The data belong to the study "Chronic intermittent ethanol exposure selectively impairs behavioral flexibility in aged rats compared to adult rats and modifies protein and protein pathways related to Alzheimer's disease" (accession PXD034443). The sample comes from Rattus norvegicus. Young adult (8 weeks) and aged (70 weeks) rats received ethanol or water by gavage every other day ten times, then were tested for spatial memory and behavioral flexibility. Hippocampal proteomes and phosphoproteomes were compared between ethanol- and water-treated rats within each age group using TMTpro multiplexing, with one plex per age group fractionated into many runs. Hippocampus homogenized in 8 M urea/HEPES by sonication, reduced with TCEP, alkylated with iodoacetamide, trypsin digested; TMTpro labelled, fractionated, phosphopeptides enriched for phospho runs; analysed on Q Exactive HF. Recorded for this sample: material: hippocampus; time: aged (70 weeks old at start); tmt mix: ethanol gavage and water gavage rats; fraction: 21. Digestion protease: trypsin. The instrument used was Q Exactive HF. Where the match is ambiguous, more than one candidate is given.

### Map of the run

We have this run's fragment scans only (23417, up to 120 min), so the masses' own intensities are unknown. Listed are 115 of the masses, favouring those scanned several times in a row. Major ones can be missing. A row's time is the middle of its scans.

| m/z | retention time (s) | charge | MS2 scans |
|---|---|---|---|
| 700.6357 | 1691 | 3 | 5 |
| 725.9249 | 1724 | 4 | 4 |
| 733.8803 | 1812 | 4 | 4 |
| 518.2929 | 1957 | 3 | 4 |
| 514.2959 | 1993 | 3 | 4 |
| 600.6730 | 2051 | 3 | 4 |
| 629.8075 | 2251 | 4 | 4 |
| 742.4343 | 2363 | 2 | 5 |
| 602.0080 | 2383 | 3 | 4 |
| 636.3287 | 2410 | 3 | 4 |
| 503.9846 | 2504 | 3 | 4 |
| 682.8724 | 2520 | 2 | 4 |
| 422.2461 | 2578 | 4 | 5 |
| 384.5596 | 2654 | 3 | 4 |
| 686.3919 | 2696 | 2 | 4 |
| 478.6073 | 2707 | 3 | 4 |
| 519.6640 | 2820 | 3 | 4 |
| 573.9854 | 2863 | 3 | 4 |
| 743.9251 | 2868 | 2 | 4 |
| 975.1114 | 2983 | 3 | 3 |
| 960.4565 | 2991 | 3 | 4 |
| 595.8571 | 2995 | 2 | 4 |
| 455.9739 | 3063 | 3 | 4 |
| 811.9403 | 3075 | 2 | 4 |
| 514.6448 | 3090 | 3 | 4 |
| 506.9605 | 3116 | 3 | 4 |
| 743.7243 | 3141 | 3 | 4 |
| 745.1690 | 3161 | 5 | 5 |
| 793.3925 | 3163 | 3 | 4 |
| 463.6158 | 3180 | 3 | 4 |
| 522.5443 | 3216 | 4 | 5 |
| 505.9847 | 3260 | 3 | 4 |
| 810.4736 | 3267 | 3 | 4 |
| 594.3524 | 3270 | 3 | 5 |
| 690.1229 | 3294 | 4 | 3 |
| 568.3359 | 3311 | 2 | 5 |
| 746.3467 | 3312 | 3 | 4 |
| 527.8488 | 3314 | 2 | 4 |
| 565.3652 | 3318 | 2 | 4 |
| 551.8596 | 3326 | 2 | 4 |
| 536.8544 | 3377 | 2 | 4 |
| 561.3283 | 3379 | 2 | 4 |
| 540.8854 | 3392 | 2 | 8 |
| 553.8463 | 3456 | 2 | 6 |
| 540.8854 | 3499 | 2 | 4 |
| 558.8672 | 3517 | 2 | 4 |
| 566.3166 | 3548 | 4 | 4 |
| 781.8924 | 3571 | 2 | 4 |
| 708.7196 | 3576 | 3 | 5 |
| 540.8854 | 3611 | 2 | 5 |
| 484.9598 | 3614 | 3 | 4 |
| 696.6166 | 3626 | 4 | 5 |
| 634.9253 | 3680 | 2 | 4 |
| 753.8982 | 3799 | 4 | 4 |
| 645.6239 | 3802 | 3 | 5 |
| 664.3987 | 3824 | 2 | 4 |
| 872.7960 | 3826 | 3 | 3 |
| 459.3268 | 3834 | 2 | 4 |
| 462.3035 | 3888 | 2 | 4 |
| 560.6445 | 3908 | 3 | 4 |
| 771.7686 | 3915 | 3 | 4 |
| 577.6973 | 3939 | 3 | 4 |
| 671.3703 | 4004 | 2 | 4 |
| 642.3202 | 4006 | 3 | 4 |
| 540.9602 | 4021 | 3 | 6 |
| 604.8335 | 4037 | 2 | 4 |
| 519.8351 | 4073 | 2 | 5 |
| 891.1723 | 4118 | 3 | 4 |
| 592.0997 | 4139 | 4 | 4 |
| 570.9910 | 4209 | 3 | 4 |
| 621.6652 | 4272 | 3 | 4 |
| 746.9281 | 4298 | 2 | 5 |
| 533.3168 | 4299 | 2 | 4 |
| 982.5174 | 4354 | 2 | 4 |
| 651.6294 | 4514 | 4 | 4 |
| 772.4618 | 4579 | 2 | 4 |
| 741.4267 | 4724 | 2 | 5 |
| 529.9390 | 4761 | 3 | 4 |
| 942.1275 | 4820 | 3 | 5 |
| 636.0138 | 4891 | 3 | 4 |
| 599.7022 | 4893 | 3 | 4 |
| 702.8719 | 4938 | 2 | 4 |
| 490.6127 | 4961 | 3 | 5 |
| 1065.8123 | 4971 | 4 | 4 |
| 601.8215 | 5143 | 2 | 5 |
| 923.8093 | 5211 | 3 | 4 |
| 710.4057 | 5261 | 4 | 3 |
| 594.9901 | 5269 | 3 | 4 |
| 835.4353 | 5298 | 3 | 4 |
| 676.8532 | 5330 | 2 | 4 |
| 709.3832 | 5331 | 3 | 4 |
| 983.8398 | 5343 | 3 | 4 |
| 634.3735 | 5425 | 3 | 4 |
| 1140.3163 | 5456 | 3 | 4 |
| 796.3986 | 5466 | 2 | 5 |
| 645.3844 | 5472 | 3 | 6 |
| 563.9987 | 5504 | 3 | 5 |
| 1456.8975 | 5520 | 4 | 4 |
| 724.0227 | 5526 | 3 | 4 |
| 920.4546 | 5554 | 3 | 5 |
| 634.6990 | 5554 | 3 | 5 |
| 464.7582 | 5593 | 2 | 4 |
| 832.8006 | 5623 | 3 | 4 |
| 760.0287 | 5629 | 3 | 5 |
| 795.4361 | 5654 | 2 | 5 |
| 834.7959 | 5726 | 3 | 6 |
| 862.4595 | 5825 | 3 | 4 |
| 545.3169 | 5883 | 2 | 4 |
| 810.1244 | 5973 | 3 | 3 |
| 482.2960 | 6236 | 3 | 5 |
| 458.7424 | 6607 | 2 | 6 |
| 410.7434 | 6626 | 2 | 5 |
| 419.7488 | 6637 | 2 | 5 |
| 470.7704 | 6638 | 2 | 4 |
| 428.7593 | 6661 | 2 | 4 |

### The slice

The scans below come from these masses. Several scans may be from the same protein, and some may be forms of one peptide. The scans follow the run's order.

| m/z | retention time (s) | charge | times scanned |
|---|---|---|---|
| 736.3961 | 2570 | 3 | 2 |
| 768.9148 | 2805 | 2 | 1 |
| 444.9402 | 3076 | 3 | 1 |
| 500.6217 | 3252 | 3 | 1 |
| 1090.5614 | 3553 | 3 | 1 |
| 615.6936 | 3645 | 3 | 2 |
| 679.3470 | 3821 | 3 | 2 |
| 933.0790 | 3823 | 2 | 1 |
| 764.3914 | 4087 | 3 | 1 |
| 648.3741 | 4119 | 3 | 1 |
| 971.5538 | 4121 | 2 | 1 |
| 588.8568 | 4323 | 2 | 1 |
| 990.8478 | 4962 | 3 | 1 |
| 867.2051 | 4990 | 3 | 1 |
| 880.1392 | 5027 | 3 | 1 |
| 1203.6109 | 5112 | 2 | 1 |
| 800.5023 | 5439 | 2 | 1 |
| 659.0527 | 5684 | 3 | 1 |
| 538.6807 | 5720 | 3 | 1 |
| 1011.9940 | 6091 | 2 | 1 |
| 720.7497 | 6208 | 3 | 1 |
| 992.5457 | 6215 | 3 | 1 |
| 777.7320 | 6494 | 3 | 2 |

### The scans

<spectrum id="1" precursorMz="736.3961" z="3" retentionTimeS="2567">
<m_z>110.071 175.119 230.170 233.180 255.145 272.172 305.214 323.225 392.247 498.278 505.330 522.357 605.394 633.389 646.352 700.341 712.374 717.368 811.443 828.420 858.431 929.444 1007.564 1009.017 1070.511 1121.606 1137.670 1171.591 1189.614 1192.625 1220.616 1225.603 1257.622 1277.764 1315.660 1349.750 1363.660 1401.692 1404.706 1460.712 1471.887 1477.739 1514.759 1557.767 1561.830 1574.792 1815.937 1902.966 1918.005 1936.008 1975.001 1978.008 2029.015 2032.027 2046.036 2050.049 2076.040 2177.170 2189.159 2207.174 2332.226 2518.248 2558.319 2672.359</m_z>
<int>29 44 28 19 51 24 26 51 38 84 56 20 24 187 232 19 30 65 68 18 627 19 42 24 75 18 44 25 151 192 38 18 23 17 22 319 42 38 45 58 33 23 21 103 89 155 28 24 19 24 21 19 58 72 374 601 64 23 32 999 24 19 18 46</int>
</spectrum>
Annotation: y1 +R = 175.119, y2 +P = 272.172, y6 = 646.352, y8 +PD = 858.431, y10 +PD = 1070.511, y14 = 1477.739, y15 +P = 1574.792, y17 +LQ = 1815.937, b1 +(+304.21)-S = 392.247, b2 +L = 505.330, b3 +Q = 633.389, b8 = 1137.670, b10 +PD = 1349.750, b12 +PD = 1561.830, b16 = 1936.008, y2-NH3 = 255.145, y13-NH3 = 1363.660, y14-NH3 = 1460.712, y15-NH3 = 1557.767, b16-H2O = 1918.005, a3 = 605.394, precursor = 2207.174, intact tag = 305.214
Suggested sequence: (+304.21)-SLQPPPGRPDPDLSSSPR 99%
Protein: Serine/threonine-protein kinase BRSK1 (Brsk1, B2DD29)

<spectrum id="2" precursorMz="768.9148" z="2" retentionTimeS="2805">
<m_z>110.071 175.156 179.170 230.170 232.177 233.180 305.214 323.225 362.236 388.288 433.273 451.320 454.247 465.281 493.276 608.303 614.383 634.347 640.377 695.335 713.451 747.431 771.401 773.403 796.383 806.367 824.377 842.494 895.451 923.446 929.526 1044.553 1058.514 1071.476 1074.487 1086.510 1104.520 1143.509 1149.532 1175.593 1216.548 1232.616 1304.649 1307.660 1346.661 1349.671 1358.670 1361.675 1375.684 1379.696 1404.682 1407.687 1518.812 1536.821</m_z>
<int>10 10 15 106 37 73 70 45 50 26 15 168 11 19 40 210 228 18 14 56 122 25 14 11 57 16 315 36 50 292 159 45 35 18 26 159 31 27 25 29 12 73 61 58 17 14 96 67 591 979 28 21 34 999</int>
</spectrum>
Annotation: y1 +K(+304.21) = 451.320, y2 +Y = 614.383, y3 +V = 713.451, y4 +E = 842.494, y5 +S = 929.526, y6 +D = 1044.553, y7 +M = 1175.593, b1 +(+304.21)-G = 362.236, b2 +M = 493.276, b3 +D = 608.303, b4 +S = 695.335, b5 +E = 824.377, b6 +V = 923.446, b7 +Y = 1086.510, b5-H2O = 806.367, a2 = 465.281, a5 = 796.383, a6 = 895.451, a7 = 1058.514, precursor = 1536.821, intact tag = 305.214
Suggested sequence: (+304.21)-GMDSEVYK(+304.21) 99%
Protein: Potassium/sodium hyperpolarization-activated cyclic nucleotide-gated channel 1 (Hcn1, Q9JKB0)

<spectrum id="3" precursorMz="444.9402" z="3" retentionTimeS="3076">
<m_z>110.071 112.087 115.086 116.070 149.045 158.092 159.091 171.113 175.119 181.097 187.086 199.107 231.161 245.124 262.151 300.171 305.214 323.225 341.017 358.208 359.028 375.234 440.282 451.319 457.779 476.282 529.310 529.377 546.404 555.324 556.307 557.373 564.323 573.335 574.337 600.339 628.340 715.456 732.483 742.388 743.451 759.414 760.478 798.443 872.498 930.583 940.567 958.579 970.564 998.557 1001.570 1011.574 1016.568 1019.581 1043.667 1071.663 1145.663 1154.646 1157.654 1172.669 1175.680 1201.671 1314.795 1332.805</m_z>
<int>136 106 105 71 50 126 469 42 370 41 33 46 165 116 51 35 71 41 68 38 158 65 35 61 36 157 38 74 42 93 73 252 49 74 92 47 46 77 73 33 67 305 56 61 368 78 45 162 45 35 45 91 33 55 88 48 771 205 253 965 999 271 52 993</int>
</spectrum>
Annotation: y1 +R = 175.119, y2 +S = 262.151, y3 +L = 375.234, y4 +T = 476.282, y5 +P = 573.335, y6 +W = 759.414, y7 +L = 872.498, b1²⁺ +(+304.21)-R = 231.161, b3 +LW = 760.478, b5 +PT = 958.579, b6 +L = 1071.663, y1-NH3 = 158.092, y2-NH3 = 245.124, y3-NH3 = 358.208, y5-H2O = 555.324, y5-NH3 = 556.307, y6-NH3 = 742.388, b2-NH3 = 557.373, b3-NH3 = 743.451, b5-H2O = 940.567, a2 = 546.404, a3 = 732.483, a5 = 930.583, a6 = 1043.667, precursor = 1332.805, imm R-NH3 = 112.087, imm W = 159.091, intact tag = 305.214
Suggested sequence: (+304.21)-RLWPTLSR 99%
Protein: SET binding factor 1 (Sbf1, M0RAP5)

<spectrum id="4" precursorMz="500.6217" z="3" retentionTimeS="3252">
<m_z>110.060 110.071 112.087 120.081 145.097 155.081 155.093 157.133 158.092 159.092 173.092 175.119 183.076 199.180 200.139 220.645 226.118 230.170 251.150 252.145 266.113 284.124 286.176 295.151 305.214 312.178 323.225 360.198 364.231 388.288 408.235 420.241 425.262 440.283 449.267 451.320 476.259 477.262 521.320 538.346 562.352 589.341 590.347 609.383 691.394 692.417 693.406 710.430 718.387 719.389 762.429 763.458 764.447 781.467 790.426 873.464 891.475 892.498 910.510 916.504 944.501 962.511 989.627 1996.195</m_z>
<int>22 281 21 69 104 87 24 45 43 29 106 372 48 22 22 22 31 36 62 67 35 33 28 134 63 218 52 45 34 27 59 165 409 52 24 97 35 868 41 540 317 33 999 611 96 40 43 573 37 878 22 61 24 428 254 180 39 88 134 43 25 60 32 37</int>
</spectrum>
Annotation: y1 +R = 175.119, y2 +H = 312.178, y3 +L = 425.262, y4 +L = 538.346, y5 +A = 609.383, y6 +T = 710.430, y7 +A = 781.467, y8 +E = 910.510, b1 +(+304.21)-D = 420.241, b2 +G = 477.262, b3 +L = 590.347, b4 +E = 719.389, b5 +A = 790.426, b6 +T = 891.475, b7 +A = 962.511, y1-NH3 = 158.092, y2-NH3 = 295.151, y3-NH3 = 408.235, y4-NH3 = 521.320, y6-H2O = 692.417, y6-NH3 = 693.406, y7-H2O = 763.458, y7-NH3 = 764.447, y8-H2O = 892.498, b6-H2O = 873.464, b7-H2O = 944.501, a2 = 449.267, a3 = 562.352, a4 = 691.394, a5 = 762.429, AT-CO internal = 145.097, AT-H2O internal = 155.081, AT internal = 173.092, LH internal = 251.150, TAL internal = 286.176, LLH internal = 364.231, imm H = 110.071, imm R-NH3 = 112.087, intact tag = 305.214
Suggested sequence: (+304.21)-DGLEATALLHR 99%
Protein: Plexin-B2 (Plxnb2, A6K7K6)

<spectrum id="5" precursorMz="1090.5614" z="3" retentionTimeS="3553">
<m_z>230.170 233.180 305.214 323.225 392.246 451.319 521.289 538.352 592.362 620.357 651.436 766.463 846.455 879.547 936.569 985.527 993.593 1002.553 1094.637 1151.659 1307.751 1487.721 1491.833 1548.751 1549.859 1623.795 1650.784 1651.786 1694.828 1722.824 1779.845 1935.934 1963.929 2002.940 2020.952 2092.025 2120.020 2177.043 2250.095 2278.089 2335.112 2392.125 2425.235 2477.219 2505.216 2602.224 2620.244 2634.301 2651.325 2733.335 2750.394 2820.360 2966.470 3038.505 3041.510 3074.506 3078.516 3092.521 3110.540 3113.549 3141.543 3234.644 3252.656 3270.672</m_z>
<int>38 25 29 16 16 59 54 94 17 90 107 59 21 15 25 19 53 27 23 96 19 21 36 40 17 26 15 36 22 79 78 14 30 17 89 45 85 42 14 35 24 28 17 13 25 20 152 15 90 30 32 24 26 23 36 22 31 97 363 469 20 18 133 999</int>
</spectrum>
Annotation: y1 +K(+304.21) = 451.319, y2 +S = 538.352, y3 +I = 651.436, y4 +D = 766.463, y5 +L = 879.547, y6 +G = 936.569, y7 +G = 993.593, y8 +T = 1094.637, y9 +G = 1151.659, y11 +GV = 1307.751, y13 +PS = 1491.833, b1 +(+304.21)-S = 392.246, b2 +E = 521.289, b3 +V = 620.357, b5 +PE = 846.455, b6 +R = 1002.553, b10 = 1487.721, b11 +Y = 1650.784, y20-H2O = 2250.095, b6-NH3 = 985.527, b16-NH3 = 2002.940, b23-NH3 = 2602.224, a3 = 592.362, intact tag = 305.214
Suggested sequence: (+304.21)-SEVPERPNNC(+57.02)YAGPSGVGTGGLDISK(+304.21) 99%
Protein: Proline-rich transmembrane protein 3 (Prrt3, D3ZWQ0)

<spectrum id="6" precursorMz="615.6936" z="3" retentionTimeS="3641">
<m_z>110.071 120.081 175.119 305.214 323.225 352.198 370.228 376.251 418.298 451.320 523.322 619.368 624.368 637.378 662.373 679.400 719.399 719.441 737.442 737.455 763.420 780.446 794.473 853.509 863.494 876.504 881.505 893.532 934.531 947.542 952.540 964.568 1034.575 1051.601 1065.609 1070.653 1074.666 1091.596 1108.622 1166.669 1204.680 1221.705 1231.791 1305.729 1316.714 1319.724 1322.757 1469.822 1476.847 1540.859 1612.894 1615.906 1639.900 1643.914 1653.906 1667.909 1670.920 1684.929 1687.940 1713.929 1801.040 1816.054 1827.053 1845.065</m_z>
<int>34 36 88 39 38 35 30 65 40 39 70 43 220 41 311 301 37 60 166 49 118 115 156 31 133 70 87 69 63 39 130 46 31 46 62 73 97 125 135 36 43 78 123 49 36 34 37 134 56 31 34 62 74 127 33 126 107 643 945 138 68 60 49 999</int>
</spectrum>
Annotation: y1 +R = 175.119, y6 = 679.400, y7 +T = 780.446, y8 +L = 893.532, y9 +A = 964.568, y10 +S = 1051.601, y11 +G = 1108.622, y12 +L = 1221.705, y13 +T = 1322.757, y14 +F = 1469.822, b1 +(+304.21)-A = 376.251, b2 +F = 523.322, b3 +T = 624.368, b4 +L = 737.455, b5 +G = 794.473, b6 +S = 881.505, b7 +A = 952.540, b9 +LT = 1166.669, b12 +PGR = 1476.847, y3-NH3 = 352.198, y6-NH3 = 662.373, y7-NH3 = 763.420, y8-NH3 = 876.504, y9-NH3 = 947.542, y10-NH3 = 1034.575, y11-NH3 = 1091.596, y12-NH3 = 1204.680, y13-NH3 = 1305.729, b4-H2O = 719.441, b6-H2O = 863.494, b7-H2O = 934.531, a6 = 853.509, precursor = 1845.065, imm F = 120.081, intact tag = 305.214
Suggested sequence: (+304.21)-AFTLGSALTPGRPPR 99%
Protein: SET binding factor 1 (Sbf1, M0RAP5)

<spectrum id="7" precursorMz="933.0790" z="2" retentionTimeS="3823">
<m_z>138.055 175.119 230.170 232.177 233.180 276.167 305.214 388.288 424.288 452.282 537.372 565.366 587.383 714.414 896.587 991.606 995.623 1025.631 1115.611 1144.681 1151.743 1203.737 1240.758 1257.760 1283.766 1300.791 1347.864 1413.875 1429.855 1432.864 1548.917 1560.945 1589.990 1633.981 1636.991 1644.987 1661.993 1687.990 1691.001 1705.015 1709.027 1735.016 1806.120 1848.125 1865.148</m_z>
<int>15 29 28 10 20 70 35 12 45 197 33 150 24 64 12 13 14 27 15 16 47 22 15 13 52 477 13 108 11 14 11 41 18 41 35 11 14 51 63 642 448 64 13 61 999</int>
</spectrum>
Annotation: y1 +R = 175.119, y2 +T = 276.167, y6 = 714.414, y8 +GK(+304.21) = 1203.737, y9 +P = 1300.791, y10 +I = 1413.875, b1 +(+304.21)-F = 452.282, b2 +I = 565.366, b5 +PGK(+304.21) = 1151.743, b7 +PV = 1347.864, b9 +LE = 1589.990, y9-NH3 = 1283.766, a1 = 424.288, a2 = 537.372, precursor = 1865.148, PGK(+304.21) internal = 587.383, PGK(+304.21)PVL internal = 896.587, intact tag = 305.214
Suggested sequence: (+304.21)-FIPGK(+304.21)PVLETR 99%
Protein: NFU1 iron-sulfur cluster scaffold homolog, mitochondrial (Nfu1, D3ZA85)

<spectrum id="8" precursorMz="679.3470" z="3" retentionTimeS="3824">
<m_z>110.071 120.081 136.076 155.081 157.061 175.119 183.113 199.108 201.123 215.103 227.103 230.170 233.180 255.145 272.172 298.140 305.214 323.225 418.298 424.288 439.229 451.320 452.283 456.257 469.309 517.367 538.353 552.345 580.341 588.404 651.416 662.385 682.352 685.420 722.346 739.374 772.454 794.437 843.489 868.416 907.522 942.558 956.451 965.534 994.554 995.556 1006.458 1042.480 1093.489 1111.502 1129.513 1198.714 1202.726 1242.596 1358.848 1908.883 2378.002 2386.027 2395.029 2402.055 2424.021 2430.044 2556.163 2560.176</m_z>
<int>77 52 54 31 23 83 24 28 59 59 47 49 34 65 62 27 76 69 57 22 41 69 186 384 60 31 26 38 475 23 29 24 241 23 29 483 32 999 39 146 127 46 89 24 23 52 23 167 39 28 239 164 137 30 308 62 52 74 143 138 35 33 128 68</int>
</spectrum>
Annotation: y1 +R = 175.119, y2 +P = 272.172, y4 +PS = 456.257, y6 +PE = 682.352, y7 +G = 739.374, y8 +E = 868.416, y10 +SS = 1042.480, y11 +S = 1129.513, y12 +I = 1242.596, b1 +(+304.21)-F = 452.283, b2 +Q = 580.341, b4 +VD = 794.437, b5 +I = 907.522, b6 +S = 994.554, y2-NH3 = 255.145, y4-NH3 = 439.229, y7-NH3 = 722.346, y11-H2O = 1111.502, b3-NH3 = 662.385, a1 = 424.288, a2 = 552.345, a3 = 651.416, GP internal = 155.081, IS-H2O internal = 183.113, PE-CO internal = 199.108, IS internal = 201.123, VD internal = 215.103, PE internal = 227.103, imm F = 120.081, intact tag = 305.214
Suggested sequence: (+304.21)-FQVDISSSEGPEPSPR 99%
Protein: Serine/threonine-protein kinase BRSK1 (Brsk1, B2DD29)

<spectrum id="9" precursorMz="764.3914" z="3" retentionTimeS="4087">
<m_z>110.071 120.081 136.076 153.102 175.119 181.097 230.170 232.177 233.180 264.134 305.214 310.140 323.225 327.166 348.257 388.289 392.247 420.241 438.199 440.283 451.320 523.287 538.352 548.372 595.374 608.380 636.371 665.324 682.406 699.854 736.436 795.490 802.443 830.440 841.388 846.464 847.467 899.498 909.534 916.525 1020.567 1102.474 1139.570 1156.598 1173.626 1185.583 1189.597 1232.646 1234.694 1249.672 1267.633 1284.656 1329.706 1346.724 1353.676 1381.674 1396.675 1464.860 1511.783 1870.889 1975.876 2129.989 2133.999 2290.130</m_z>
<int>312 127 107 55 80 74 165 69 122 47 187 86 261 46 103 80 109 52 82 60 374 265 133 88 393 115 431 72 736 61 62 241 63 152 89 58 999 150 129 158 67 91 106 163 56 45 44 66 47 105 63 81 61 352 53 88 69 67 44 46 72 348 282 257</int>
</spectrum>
Annotation: none
Suggested sequence: unknown

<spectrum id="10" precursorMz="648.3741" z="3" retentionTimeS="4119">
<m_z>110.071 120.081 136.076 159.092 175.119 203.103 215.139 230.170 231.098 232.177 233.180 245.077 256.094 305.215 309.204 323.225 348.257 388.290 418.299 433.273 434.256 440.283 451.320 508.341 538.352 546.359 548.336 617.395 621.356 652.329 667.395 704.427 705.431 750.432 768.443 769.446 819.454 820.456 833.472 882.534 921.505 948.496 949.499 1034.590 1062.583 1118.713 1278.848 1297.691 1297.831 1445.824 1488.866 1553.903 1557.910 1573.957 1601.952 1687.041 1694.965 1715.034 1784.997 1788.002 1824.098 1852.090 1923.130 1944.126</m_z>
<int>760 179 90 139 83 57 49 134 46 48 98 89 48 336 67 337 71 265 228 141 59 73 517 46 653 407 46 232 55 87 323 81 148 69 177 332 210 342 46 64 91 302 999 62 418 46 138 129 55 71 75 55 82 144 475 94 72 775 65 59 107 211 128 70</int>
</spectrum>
Annotation: y1 +K(+304.21) = 451.320, y2 +S = 538.352, y3 +E = 667.395, y4 +T = 768.443, b1 +(+304.21)-L = 418.299, b2 +Q = 546.359, b3 +A = 617.395, b4 +S = 704.427, b5 +D = 819.454, b6 +E = 948.496, y4-H2O = 750.432, intact tag = 305.215, b4 iso1 = 705.431, y4 iso1 = 769.446, b5 iso1 = 820.456, b6 iso1 = 949.499
Suggested sequence: (+304.21)-LQASDELLTESK(+304.21) as its M+1 isotope 99%
Protein: RAD50-interacting protein 1 (Rint1, A0A8I5ZVY6)

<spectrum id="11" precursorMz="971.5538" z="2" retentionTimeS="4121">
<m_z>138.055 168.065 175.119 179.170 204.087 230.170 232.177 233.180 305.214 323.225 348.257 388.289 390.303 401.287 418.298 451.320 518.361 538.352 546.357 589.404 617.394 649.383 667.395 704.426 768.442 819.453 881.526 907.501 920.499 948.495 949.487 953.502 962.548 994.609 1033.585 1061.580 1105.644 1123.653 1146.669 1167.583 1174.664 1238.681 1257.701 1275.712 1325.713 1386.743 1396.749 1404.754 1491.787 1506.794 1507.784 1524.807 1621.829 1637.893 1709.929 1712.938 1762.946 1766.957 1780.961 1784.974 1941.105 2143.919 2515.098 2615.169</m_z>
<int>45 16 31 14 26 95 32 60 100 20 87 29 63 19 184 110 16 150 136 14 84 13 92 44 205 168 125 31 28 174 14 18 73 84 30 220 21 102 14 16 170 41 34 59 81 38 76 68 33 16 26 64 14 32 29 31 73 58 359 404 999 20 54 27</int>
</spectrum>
Annotation: y1 +K(+304.21) = 451.320, y2 +S = 538.352, y3 +E = 667.395, y4 +T = 768.442, y5 +L = 881.526, y6 +L = 994.609, y7 +E = 1123.653, y8 +D = 1238.681, y9 +S = 1325.713, y10 +A = 1396.749, y11 +Q = 1524.807, b1 +(+304.21)-L = 418.298, b2 +Q = 546.357, b3 +A = 617.394, b4 +S = 704.426, b5 +D = 819.453, b6 +E = 948.495, b7 +L = 1061.580, b8 +L = 1174.664, b9 +T = 1275.712, b10 +E = 1404.754, b11 +S = 1491.787, y3-H2O = 649.383, y7-H2O = 1105.644, y11-H2O = 1506.794, y11-NH3 = 1507.784, b9-H2O = 1257.701, b10-H2O = 1386.743, a1 = 390.303, a2 = 518.361, a3 = 589.404, a6 = 920.499, a7 = 1033.585, a8 = 1146.669, precursor-H2O²⁺ = 962.548, intact tag = 305.214
Suggested sequence: (+304.21)-LQASDELLTESK(+304.21) 99%
Protein: RAD50-interacting protein 1 (Rint1, A0A8I5ZVY6)

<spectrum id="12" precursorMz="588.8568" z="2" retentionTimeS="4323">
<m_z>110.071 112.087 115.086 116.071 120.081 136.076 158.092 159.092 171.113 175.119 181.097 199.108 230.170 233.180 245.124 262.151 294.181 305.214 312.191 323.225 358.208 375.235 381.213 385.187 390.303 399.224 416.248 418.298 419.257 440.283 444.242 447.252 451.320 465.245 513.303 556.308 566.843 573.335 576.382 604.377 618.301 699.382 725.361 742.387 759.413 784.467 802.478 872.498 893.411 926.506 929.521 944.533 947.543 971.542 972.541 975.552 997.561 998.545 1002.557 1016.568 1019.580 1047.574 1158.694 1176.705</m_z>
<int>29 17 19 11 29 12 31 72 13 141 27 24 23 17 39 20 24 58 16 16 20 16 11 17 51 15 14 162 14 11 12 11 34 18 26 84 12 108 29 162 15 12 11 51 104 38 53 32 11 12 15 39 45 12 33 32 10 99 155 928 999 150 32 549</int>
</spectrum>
Against scan 3, the neutral mass is about 156.10 Da lighter. Recurring here: that scan's y1, y2, y3, y5 and y6. Shifted by that mass: scan 3's b3 to 604.377 (b2 here), b5 to 802.478 (b4 here).
Annotation: y1 +R = 175.119, y2 +S = 262.151, y3 +L = 375.235, y5 +PT = 573.335, y6 +W = 759.413, b1 +(+304.21)-L = 418.298, b2 +W = 604.377, b4 +PT = 802.478, y1-NH3 = 158.092, y2-NH3 = 245.124, y3-NH3 = 358.208, y5-NH3 = 556.308, y6-NH3 = 742.387, b4-H2O = 784.467, a1 = 390.303, a2 = 576.382, precursor = 1176.705, PTL-H2O internal = 294.181, PTL internal = 312.191, WPT internal = 385.187, PTLS internal = 399.224, imm R-NH3 = 112.087, imm W = 159.092, intact tag = 305.214
Suggested sequence: (+304.21)-LWPTLSR 99%
Protein: SET binding factor 1 (Sbf1, M0RAP5)

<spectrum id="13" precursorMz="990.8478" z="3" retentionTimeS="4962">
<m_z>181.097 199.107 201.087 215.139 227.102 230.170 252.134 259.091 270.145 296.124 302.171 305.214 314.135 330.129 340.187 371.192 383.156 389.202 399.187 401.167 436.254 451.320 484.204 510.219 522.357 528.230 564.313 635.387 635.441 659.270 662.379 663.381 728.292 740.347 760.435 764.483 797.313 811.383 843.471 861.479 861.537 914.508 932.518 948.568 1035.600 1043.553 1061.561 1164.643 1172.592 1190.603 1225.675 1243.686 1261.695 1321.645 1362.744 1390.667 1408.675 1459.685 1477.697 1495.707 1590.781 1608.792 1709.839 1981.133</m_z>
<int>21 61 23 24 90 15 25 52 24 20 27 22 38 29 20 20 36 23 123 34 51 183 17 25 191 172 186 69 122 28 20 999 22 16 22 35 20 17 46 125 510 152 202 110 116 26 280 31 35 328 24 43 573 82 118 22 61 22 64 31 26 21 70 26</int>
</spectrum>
Annotation: y1 +K(+304.21) = 451.320, y2 +A = 522.357, y3 +L = 635.441, y4 +E = 764.483, y5 +P = 861.537, y6 +S = 948.568, y7 +S = 1035.600, y8 +E = 1164.643, y9 +P = 1261.695, y10 +T = 1362.744, b1 +(+304.21)-M = 436.254, b2 +Q = 564.313, b3 +V = 663.381, b4 +P = 760.435, b5 +T = 861.479, b6 +A = 932.518, b7 +E = 1061.561, b8 +E = 1190.603, b9 +M = 1321.645, b10 +S = 1408.675, b11 +S = 1495.707, b12 +L = 1608.792, b13 +T = 1709.839, y9-H2O = 1243.686, b5-H2O = 843.471, b6-H2O = 914.508, b7-H2O = 1043.553, b8-H2O = 1172.592, b10-H2O = 1390.667, b11-H2O = 1477.697, b12-H2O = 1590.781, a3 = 635.387, PT-H2O internal = 181.097, PT internal = 199.107, AE internal = 201.087, LT internal = 215.139, PE internal = 227.102, PTA-H2O internal = 252.134, EE internal = 259.091, PTA internal = 270.145, PES-H2O internal = 296.124, SLT internal = 302.171, PES internal = 314.135, AEE internal = 330.129, PEL internal = 340.187, SSLT internal = 389.202, PTAE internal = 399.187, PESS internal = 401.167, PTAEE internal = 528.230, PTAEEM internal = 659.270, intact tag = 305.214
Suggested sequence: (+304.21)-MQVPTAEEMSSLTPESSPELAK(+304.21) 99%
Protein: Serine/threonine-protein kinase BRSK1 (Brsk1, B2DD29)

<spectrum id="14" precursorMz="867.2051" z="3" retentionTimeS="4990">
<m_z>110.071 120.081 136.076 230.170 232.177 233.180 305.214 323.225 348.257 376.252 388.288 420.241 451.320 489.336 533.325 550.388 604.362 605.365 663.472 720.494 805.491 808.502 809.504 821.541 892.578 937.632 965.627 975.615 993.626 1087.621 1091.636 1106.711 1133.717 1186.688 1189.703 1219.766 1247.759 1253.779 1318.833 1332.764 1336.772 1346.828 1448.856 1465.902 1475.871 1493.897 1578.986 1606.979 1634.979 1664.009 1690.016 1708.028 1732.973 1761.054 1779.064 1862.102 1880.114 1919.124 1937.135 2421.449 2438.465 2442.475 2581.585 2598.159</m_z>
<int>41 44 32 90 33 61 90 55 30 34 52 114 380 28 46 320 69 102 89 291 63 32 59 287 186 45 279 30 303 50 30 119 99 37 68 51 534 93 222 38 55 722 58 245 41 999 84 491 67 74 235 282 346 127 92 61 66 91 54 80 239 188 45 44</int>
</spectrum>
Annotation: y1 +K(+304.21) = 451.320, y2 +V = 550.388, y3 +I = 663.472, y4 +G = 720.494, y5 +T = 821.541, y6 +A = 892.578, y7 +T = 993.626, y8 +I = 1106.711, y9 +F = 1253.779, y13 = 1634.979, b1 +(+304.21)-D = 420.241, b2 +I = 533.325, b3 +K(+304.21) = 965.627, b5 +PA = 1133.717, b6 +N = 1247.759, b7 +V = 1346.828, b8 +F = 1493.897, b9 +I = 1606.979, b10 +T = 1708.028, b11 +A = 1779.064, b12 +T = 1880.114, b13 +G = 1937.135, y7-H2O = 975.615, b10-H2O = 1690.016, b11-H2O = 1761.054, b12-H2O = 1862.102, b13-H2O = 1919.124, a3 = 937.632, a6 = 1219.766, a7 = 1318.833, a8 = 1465.902, a9 = 1578.986, imm F = 120.081, intact tag = 305.214
Suggested sequence: (+304.21)-DIK(+304.21)PANVFITATGIVK(+304.21) 99%
Protein: Serine/threonine-protein kinase Nek6 (Nek6, P59895)

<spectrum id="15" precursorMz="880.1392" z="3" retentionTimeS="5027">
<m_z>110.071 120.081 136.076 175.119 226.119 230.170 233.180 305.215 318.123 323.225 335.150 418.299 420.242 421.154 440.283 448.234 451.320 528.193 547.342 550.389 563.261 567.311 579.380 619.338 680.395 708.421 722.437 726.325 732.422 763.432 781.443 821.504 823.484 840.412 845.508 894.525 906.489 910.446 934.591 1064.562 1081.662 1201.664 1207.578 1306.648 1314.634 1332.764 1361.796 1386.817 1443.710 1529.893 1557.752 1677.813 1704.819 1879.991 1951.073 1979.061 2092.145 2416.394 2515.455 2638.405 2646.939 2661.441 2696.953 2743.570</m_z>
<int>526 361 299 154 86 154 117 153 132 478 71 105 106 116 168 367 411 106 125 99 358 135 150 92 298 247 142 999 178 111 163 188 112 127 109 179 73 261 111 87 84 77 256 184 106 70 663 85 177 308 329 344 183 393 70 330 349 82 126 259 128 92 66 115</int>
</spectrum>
Annotation: y1 +K(+304.21) = 451.320, y2 +Q = 579.380, y3 +E = 708.421, y4 +L = 821.504, y5 +L = 934.591, y6 +F = 1081.662, y8 +HN = 1332.764, b1 +(+304.21)-D = 420.242, b2 +F = 567.311, b3 +L = 680.395, b5 +PE = 906.489, b8 +GED = 1207.578, b9 +V = 1306.648, b10 +H = 1443.710, b11 +N = 1557.752, b12 +F = 1704.819, precursor = 2638.405, PEGED internal = 528.193, imm H = 110.071, imm F = 120.081, intact tag = 305.215
Suggested sequence: (+304.21)-DFLPEGEDVHNFLLEQK(+304.21) 99%
Protein: Eukaryotic translation initiation factor 4 gamma, 3 (Eif4g3, A0A8I6A378)

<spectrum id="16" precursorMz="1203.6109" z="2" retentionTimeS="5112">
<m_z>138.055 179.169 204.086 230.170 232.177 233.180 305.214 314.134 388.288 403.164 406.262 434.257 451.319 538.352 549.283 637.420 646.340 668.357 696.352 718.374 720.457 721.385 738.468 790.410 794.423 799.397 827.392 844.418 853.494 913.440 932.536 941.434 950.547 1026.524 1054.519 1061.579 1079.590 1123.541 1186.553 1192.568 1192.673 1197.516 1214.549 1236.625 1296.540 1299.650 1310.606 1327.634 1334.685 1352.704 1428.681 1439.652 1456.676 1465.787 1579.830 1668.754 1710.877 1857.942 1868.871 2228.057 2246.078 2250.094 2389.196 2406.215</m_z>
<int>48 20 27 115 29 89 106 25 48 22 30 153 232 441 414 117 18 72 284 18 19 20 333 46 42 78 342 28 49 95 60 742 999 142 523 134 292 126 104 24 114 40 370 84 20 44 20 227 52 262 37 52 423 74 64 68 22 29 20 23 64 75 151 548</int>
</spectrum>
Annotation: y1 +K(+304.21) = 451.319, y2 +S = 538.352, y3 +V = 637.420, y4 +T = 738.468, y5 +D = 853.494, y6 +P = 950.547, y7 +E = 1079.590, y8 +I = 1192.673, y9 +C(+57.02) = 1352.704, y10 +I = 1465.787, y11 +N = 1579.830, y12 +M = 1710.877, y13 +F = 1857.942, b1 +(+304.21)-E = 434.257, b2 +D = 549.283, b3 +F = 696.352, b4 +M = 827.392, b5 +N = 941.434, b6 +I = 1054.519, b7 +C(+57.02) = 1214.549, b8 +I = 1327.634, b9 +E = 1456.676, b11 +PD = 1668.754, b13 +TV = 1868.871, y4-H2O = 720.457, y6-H2O = 932.536, y7-H2O = 1061.579, y9-H2O = 1334.685, b7-NH3 = 1197.516, b8-NH3 = 1310.606, b9-NH3 = 1439.652, a1 = 406.262, a3 = 668.357, a4 = 799.397, a5 = 913.440, a6 = 1026.524, a7 = 1186.553, a9 = 1428.681, precursor = 2406.215, PDT internal = 314.134, C(+57.02)IE internal = 403.164, intact tag = 305.214
Suggested sequence: (+304.21)-EDFMNIC(+57.02)IEPDTVSK(+304.21) 99%
Protein: Acylglycerol kinase, mitochondrial (Agk, D3Z9L0)

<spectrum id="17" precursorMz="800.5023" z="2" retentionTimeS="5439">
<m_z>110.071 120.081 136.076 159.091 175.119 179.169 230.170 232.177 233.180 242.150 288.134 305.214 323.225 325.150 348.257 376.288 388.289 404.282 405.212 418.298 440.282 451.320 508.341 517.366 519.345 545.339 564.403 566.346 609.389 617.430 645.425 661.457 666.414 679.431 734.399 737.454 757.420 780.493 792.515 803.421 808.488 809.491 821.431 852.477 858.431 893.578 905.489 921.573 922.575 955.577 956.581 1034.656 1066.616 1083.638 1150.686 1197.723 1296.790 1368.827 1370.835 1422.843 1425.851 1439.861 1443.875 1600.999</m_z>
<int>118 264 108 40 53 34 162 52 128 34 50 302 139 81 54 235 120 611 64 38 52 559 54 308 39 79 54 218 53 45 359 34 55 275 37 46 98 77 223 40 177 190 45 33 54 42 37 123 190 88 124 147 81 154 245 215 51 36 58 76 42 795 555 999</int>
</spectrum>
Annotation: y1 +K(+304.21) = 451.320, y2 +D = 566.346, y3 +L = 679.431, y4 +L = 792.515, y5 +Y = 955.577, y6 +Q = 1083.638, b1 +(+304.21)-V = 404.282, b2 +I = 517.366, b3 +Q = 645.425, b4 +Y = 808.488, b5 +L = 921.573, b6 +L = 1034.656, y6-NH3 = 1066.616, a1 = 376.288, a3 = 617.430, a4 = 780.493, a5 = 893.578, IQY internal = 405.212, imm Y = 136.076, intact tag = 305.214
Suggested sequence: (+304.21)-VIQYLLDK(+304.21) 99%
Protein: Ras-specific guanine nucleotide-releasing factor 2 (Rasgrf2, Q99JE4)

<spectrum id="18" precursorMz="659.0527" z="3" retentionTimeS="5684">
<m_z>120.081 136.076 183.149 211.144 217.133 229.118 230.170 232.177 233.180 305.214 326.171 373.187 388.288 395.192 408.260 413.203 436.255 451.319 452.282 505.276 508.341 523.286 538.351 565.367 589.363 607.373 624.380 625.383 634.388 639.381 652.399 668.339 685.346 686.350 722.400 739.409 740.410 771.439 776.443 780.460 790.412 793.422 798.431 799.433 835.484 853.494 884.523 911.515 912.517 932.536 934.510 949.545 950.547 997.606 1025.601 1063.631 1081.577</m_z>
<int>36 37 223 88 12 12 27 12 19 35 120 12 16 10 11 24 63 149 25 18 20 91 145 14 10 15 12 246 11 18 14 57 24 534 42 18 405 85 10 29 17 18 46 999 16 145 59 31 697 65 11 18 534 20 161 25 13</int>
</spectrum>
Annotation: y1 +K(+304.21) = 451.319, y2 +S = 538.351, y3 +S = 625.383, y4 +D = 740.410, y5 +L = 853.494, y6 +P = 950.547, y7 +L = 1063.631, b1 +(+304.21)-M = 436.255, b2 +S = 523.286, b3 +Y = 686.350, b4 +L = 799.433, b5 +L = 912.517, b6 +L = 1025.601, y3-H2O = 607.373, y4-H2O = 722.400, y5-H2O = 835.484, y6-H2O = 932.536, b2-H2O = 505.276, b3-H2O = 668.339, a1 = 408.260, a4 = 771.439, a5 = 884.523, a6 = 997.606, LP-CO internal = 183.149, LP internal = 211.144, LD internal = 229.118, PLD internal = 326.171, PLDS internal = 413.203, imm Y = 136.076, intact tag = 305.214
Suggested sequence: (+304.21)-MSYLLLPLDSSK(+304.21) 99%
Protein: SET binding factor 1 (Sbf1, M0RAP5)
Apparently also in the isolation window: (+304.21)-FLSQPFQVAEVFTGHMGK(+304.21) (4+), giving y2 = 508.341, b2 = 565.367, y3 = 639.381, b3 = 652.399, y4 = 776.443, b4 = 780.460, y6 = 934.510, y7 = 1081.577

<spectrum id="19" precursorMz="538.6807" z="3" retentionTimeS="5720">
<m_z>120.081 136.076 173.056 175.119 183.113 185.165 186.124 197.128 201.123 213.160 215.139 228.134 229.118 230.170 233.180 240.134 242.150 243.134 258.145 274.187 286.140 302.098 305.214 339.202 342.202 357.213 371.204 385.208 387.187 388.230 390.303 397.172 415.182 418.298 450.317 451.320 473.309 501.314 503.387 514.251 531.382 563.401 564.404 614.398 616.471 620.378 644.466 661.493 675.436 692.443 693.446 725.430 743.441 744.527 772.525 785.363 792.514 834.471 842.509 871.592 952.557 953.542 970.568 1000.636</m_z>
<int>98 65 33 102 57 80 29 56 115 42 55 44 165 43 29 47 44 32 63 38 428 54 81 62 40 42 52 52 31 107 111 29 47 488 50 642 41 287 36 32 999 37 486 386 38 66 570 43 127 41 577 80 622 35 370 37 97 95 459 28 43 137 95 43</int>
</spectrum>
Annotation: y1 +R = 175.119, y2 +V = 274.187, y3 +N = 388.230, y4 +L = 501.314, y5 +I = 614.398, y6 +E = 743.441, y7 +V = 842.509, y8 +Q = 970.568, b1 +(+304.21)-I = 418.298, b2 +L = 531.382, b3 +L = 644.466, b4 +Q = 772.525, b5 +V = 871.592, b6 +E = 1000.636, y3-NH3 = 371.204, y6-H2O = 725.430, y8-H2O = 952.557, y8-NH3 = 953.542, a1 = 390.303, a2 = 503.387, a3 = 616.471, a4 = 744.527, VE-CO internal = 201.123, EI-CO internal = 215.139, QV internal = 228.134, VE internal = 229.118, LQ internal = 242.150, EI internal = 243.134, VEI internal = 342.202, intact tag = 305.214
Suggested sequence: (+304.21)-ILLQVEILNVR 99%
Protein: Seizure 6-like protein 2 (Sez6l2, A6I9J3)

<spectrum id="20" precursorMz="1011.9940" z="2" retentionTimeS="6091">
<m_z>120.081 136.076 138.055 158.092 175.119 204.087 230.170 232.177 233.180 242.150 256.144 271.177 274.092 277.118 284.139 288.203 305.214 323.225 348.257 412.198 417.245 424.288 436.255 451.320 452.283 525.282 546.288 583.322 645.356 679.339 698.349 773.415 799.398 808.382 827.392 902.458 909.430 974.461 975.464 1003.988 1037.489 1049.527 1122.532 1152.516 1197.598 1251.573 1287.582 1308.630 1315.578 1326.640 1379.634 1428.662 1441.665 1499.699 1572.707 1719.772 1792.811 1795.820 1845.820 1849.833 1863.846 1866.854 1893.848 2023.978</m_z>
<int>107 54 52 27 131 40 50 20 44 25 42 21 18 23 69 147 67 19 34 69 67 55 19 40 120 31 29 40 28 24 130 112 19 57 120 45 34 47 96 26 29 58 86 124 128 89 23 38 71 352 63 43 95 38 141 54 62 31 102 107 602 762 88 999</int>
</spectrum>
Annotation: y1 +R = 175.119, y2 +I = 288.203, y3 +E = 417.245, y4 +E = 546.288, y5 +V = 645.356, y6 +Q = 773.415, y7 +E = 902.458, y8 +F = 1049.527, b1 +(+304.21)-F = 452.283, b2 +M = 583.322, b3 +D = 698.349, b4 +E = 827.392, b5 +F = 974.461, y1-NH3 = 158.092, y2-NH3 = 271.177, a1 = 424.288, a4 = 799.398, imm F = 120.081, intact tag = 305.214
Suggested sequence: (+304.21)-FMDEFFEQVEEIR 99%
Protein: Syntaxin-1B (Stx1b, P61265) (or a close relative)

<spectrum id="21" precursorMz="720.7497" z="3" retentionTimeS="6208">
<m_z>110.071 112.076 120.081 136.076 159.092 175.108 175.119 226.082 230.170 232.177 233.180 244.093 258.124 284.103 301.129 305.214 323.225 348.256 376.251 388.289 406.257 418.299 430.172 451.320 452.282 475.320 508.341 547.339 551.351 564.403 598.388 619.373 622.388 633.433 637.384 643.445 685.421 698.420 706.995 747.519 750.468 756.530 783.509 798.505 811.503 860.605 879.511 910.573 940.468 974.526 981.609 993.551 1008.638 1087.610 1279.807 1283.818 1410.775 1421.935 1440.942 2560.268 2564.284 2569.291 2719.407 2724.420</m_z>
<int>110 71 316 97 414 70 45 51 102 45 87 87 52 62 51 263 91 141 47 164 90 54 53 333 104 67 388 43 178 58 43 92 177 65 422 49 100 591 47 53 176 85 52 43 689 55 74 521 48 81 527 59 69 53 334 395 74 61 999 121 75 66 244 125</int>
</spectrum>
Annotation: y1 +K(+304.21) = 451.320, y2 +G = 508.341, y3 +E = 637.384, y4 +I = 750.468, y5 +E = 879.511, y6 +N = 993.551, b1 +(+304.21)-F = 452.282, b2 +V = 551.351, b3 +F = 698.420, b4 +I = 811.503, b5 +V = 910.573, b6 +A = 981.609, b9 +WNE = 1410.775, y3-H2O = 619.373, a4 = 783.509, NE-H2O internal = 226.082, NE internal = 244.093, AW internal = 258.124, WN internal = 301.129, WNE internal = 430.172, imm F = 120.081, imm W = 159.092, intact tag = 305.214
Suggested sequence: (+304.21)-FVFIVAWNEIEGK(+304.21) 99%
Protein: Junction mediating and regulatory protein, p53 cofactor (Jmy, M0R8J3)

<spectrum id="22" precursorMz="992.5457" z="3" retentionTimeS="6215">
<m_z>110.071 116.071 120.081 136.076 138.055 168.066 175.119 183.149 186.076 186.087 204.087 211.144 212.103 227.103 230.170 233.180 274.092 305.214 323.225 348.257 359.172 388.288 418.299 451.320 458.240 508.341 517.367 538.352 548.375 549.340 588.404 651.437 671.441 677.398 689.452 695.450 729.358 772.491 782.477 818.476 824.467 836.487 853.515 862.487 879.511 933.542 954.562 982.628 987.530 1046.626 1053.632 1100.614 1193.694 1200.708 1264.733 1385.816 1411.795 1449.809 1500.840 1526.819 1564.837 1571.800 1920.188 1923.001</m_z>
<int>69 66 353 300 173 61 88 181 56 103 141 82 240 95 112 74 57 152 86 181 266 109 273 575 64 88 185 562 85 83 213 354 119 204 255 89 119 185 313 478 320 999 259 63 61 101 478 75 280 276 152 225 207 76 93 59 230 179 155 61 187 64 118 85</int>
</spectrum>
Annotation: y1 +K(+304.21) = 451.320, y2 +S = 538.352, y3 +L = 651.437, y4 +M = 782.477, y5 +A = 853.515, y6 +T = 954.562, y7 +V = 1053.632, y8 +F = 1200.708, y10 +PN = 1411.795, y11 +D = 1526.819, b1 +(+304.21)-L = 418.299, b2 +V = 517.367, b3 +A = 588.404, b4 +T = 689.452, b5 +M(+15.99) = 836.487, b6 +P = 933.542, b7 +L = 1046.626, b8 +F = 1193.694, b9 +A = 1264.733, b11 +NA = 1449.809, b12 +D = 1564.837, b15 +PNF = 1923.001, b4-H2O = 671.441, b5-CH4SO = 772.491, b5-H2O = 818.476, b7-CH4SO = 982.628, b11-CH4SO = 1385.816, b12-CH4SO = 1500.840, PL-CO internal = 183.149, AN internal = 186.087, PL internal = 211.144, PN internal = 212.103, PNF internal = 359.172, PNFV internal = 458.240, imm F = 120.081, intact tag = 305.214
Suggested sequence: (+304.21)-LVATM(+15.99)PLFANADPNFVTAMLSK(+304.21) 99%
Protein: Potassium/sodium hyperpolarization-activated cyclic nucleotide-gated channel 1 (Hcn1, Q9JKB0)

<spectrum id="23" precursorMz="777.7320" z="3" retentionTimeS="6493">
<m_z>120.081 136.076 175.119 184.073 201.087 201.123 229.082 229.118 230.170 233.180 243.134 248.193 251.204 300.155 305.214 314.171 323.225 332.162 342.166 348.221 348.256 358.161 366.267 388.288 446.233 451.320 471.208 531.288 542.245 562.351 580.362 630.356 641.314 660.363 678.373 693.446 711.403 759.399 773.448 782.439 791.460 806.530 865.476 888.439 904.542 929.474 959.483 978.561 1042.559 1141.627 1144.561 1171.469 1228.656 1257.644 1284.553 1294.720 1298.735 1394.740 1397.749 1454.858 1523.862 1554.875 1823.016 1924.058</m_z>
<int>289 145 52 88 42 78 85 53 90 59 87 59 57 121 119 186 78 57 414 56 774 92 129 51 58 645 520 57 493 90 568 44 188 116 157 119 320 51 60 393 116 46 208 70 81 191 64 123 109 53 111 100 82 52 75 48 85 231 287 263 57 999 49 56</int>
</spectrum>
Annotation: y1 +K(+304.21) = 451.320, y2 +E = 580.362, y3 +M = 711.403, y4 +A = 782.439, y5 +M(+15.99) = 929.474, y6 +L = 1042.559, b2 +(+42.01)-AD = 229.082, b3 +L = 342.166, b4 +E = 471.208, b5 +A = 542.245, b6 +V = 641.314, y2-H2O = 562.351, y5-CH4SO = 865.476, y6-CH4SO = 978.561, y7-CH4SO = 1141.627, y8-CH4SO = 1228.656, a2 = 201.087, a3 = 314.171, DL-CO internal = 201.123, DL internal = 229.118, LE internal = 243.134, EAV internal = 300.155, LM(+15.99)A internal = 332.162, DLE internal = 358.161, imm Y = 136.076, intact tag = 305.214
Suggested sequence: (+42.01)-ADLEAVLADVSYLM(+15.99)AMEK(+304.21) 99%
Protein: Beta-adrenergic receptor kinase 1 (Grk2, P26817) (or a close relative)

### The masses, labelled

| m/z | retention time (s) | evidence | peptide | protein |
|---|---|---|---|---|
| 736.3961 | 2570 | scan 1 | (+304.21)-SLQPPPGRPDPDLSSSPR | Brsk1 |
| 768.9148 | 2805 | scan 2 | (+304.21)-GMDSEVYK(+304.21) | Hcn1 |
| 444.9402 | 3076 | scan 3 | (+304.21)-RLWPTLSR | Sbf1 |
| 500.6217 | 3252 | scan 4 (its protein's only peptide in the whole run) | (+304.21)-DGLEATALLHR | Plxnb2 (rests on one peptide) |
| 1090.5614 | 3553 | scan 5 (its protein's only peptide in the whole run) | (+304.21)-SEVPERPNNC(+57.02)YAGPSGVGTGGLDISK(+304.21) | Prrt3 (rests on one peptide) |
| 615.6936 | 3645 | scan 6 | (+304.21)-AFTLGSALTPGRPPR | Sbf1 |
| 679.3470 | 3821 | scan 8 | (+304.21)-FQVDISSSEGPEPSPR | Brsk1 |
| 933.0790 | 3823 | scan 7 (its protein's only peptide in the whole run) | (+304.21)-FIPGK(+304.21)PVLETR | Nfu1 (rests on one peptide) |
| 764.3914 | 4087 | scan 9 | unknown | - |
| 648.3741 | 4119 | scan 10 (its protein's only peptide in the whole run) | (+304.21)-LQASDELLTESK(+304.21) as its M+1 isotope | Rint1 (rests on one peptide) |
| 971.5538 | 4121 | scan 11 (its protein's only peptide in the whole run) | (+304.21)-LQASDELLTESK(+304.21) | Rint1 (rests on one peptide) |
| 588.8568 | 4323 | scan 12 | (+304.21)-LWPTLSR | Sbf1 |
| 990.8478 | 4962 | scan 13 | (+304.21)-MQVPTAEEMSSLTPESSPELAK(+304.21) | Brsk1 |
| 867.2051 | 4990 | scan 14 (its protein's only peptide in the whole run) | (+304.21)-DIK(+304.21)PANVFITATGIVK(+304.21) | Nek6 (rests on one peptide) |
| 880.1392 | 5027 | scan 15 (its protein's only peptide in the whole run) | (+304.21)-DFLPEGEDVHNFLLEQK(+304.21) | Eif4g3 (rests on one peptide) |
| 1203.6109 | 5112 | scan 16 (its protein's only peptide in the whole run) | (+304.21)-EDFMNIC(+57.02)IEPDTVSK(+304.21) | Agk (rests on one peptide) |
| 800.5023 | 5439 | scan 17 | (+304.21)-VIQYLLDK(+304.21) | Rasgrf2 |
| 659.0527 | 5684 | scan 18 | (+304.21)-MSYLLLPLDSSK(+304.21) | Sbf1 |
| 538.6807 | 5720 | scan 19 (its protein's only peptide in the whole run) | (+304.21)-ILLQVEILNVR | Sez6l2 (rests on one peptide) |
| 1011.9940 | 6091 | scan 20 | (+304.21)-FMDEFFEQVEEIR | Stx1b (or a close relative) |
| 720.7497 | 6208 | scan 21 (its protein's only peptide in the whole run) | (+304.21)-FVFIVAWNEIEGK(+304.21) | Jmy (rests on one peptide) |
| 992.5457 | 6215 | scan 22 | (+304.21)-LVATM(+15.99)PLFANADPNFVTAMLSK(+304.21) | Hcn1 |
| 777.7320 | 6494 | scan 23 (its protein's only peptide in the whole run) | (+42.01)-ADLEAVLADVSYLM(+15.99)AMEK(+304.21) | Grk2 (or a close relative) (rests on one peptide) |

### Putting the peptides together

- Scans 1, 8 and 13: 3 peptides of Serine/threonine-protein kinase BRSK1 (Brsk1, B2DD29). These scans cover residues 571-592, 663-678 and 743-760 of its 778 residues.
- Scans 2 and 22: 2 peptides of Potassium/sodium hyperpolarization-activated cyclic nucleotide-gated channel 1 (Hcn1, Q9JKB0). These scans cover residues 231-238 and 458-479 of its 902 residues.
- Scans 3, 6, 12 and 18: 4 peptides of SET binding factor 1 (Sbf1, M0RAP5). These scans cover residues 732-739, 764-775 and 1025-1039 of its 1893 residues.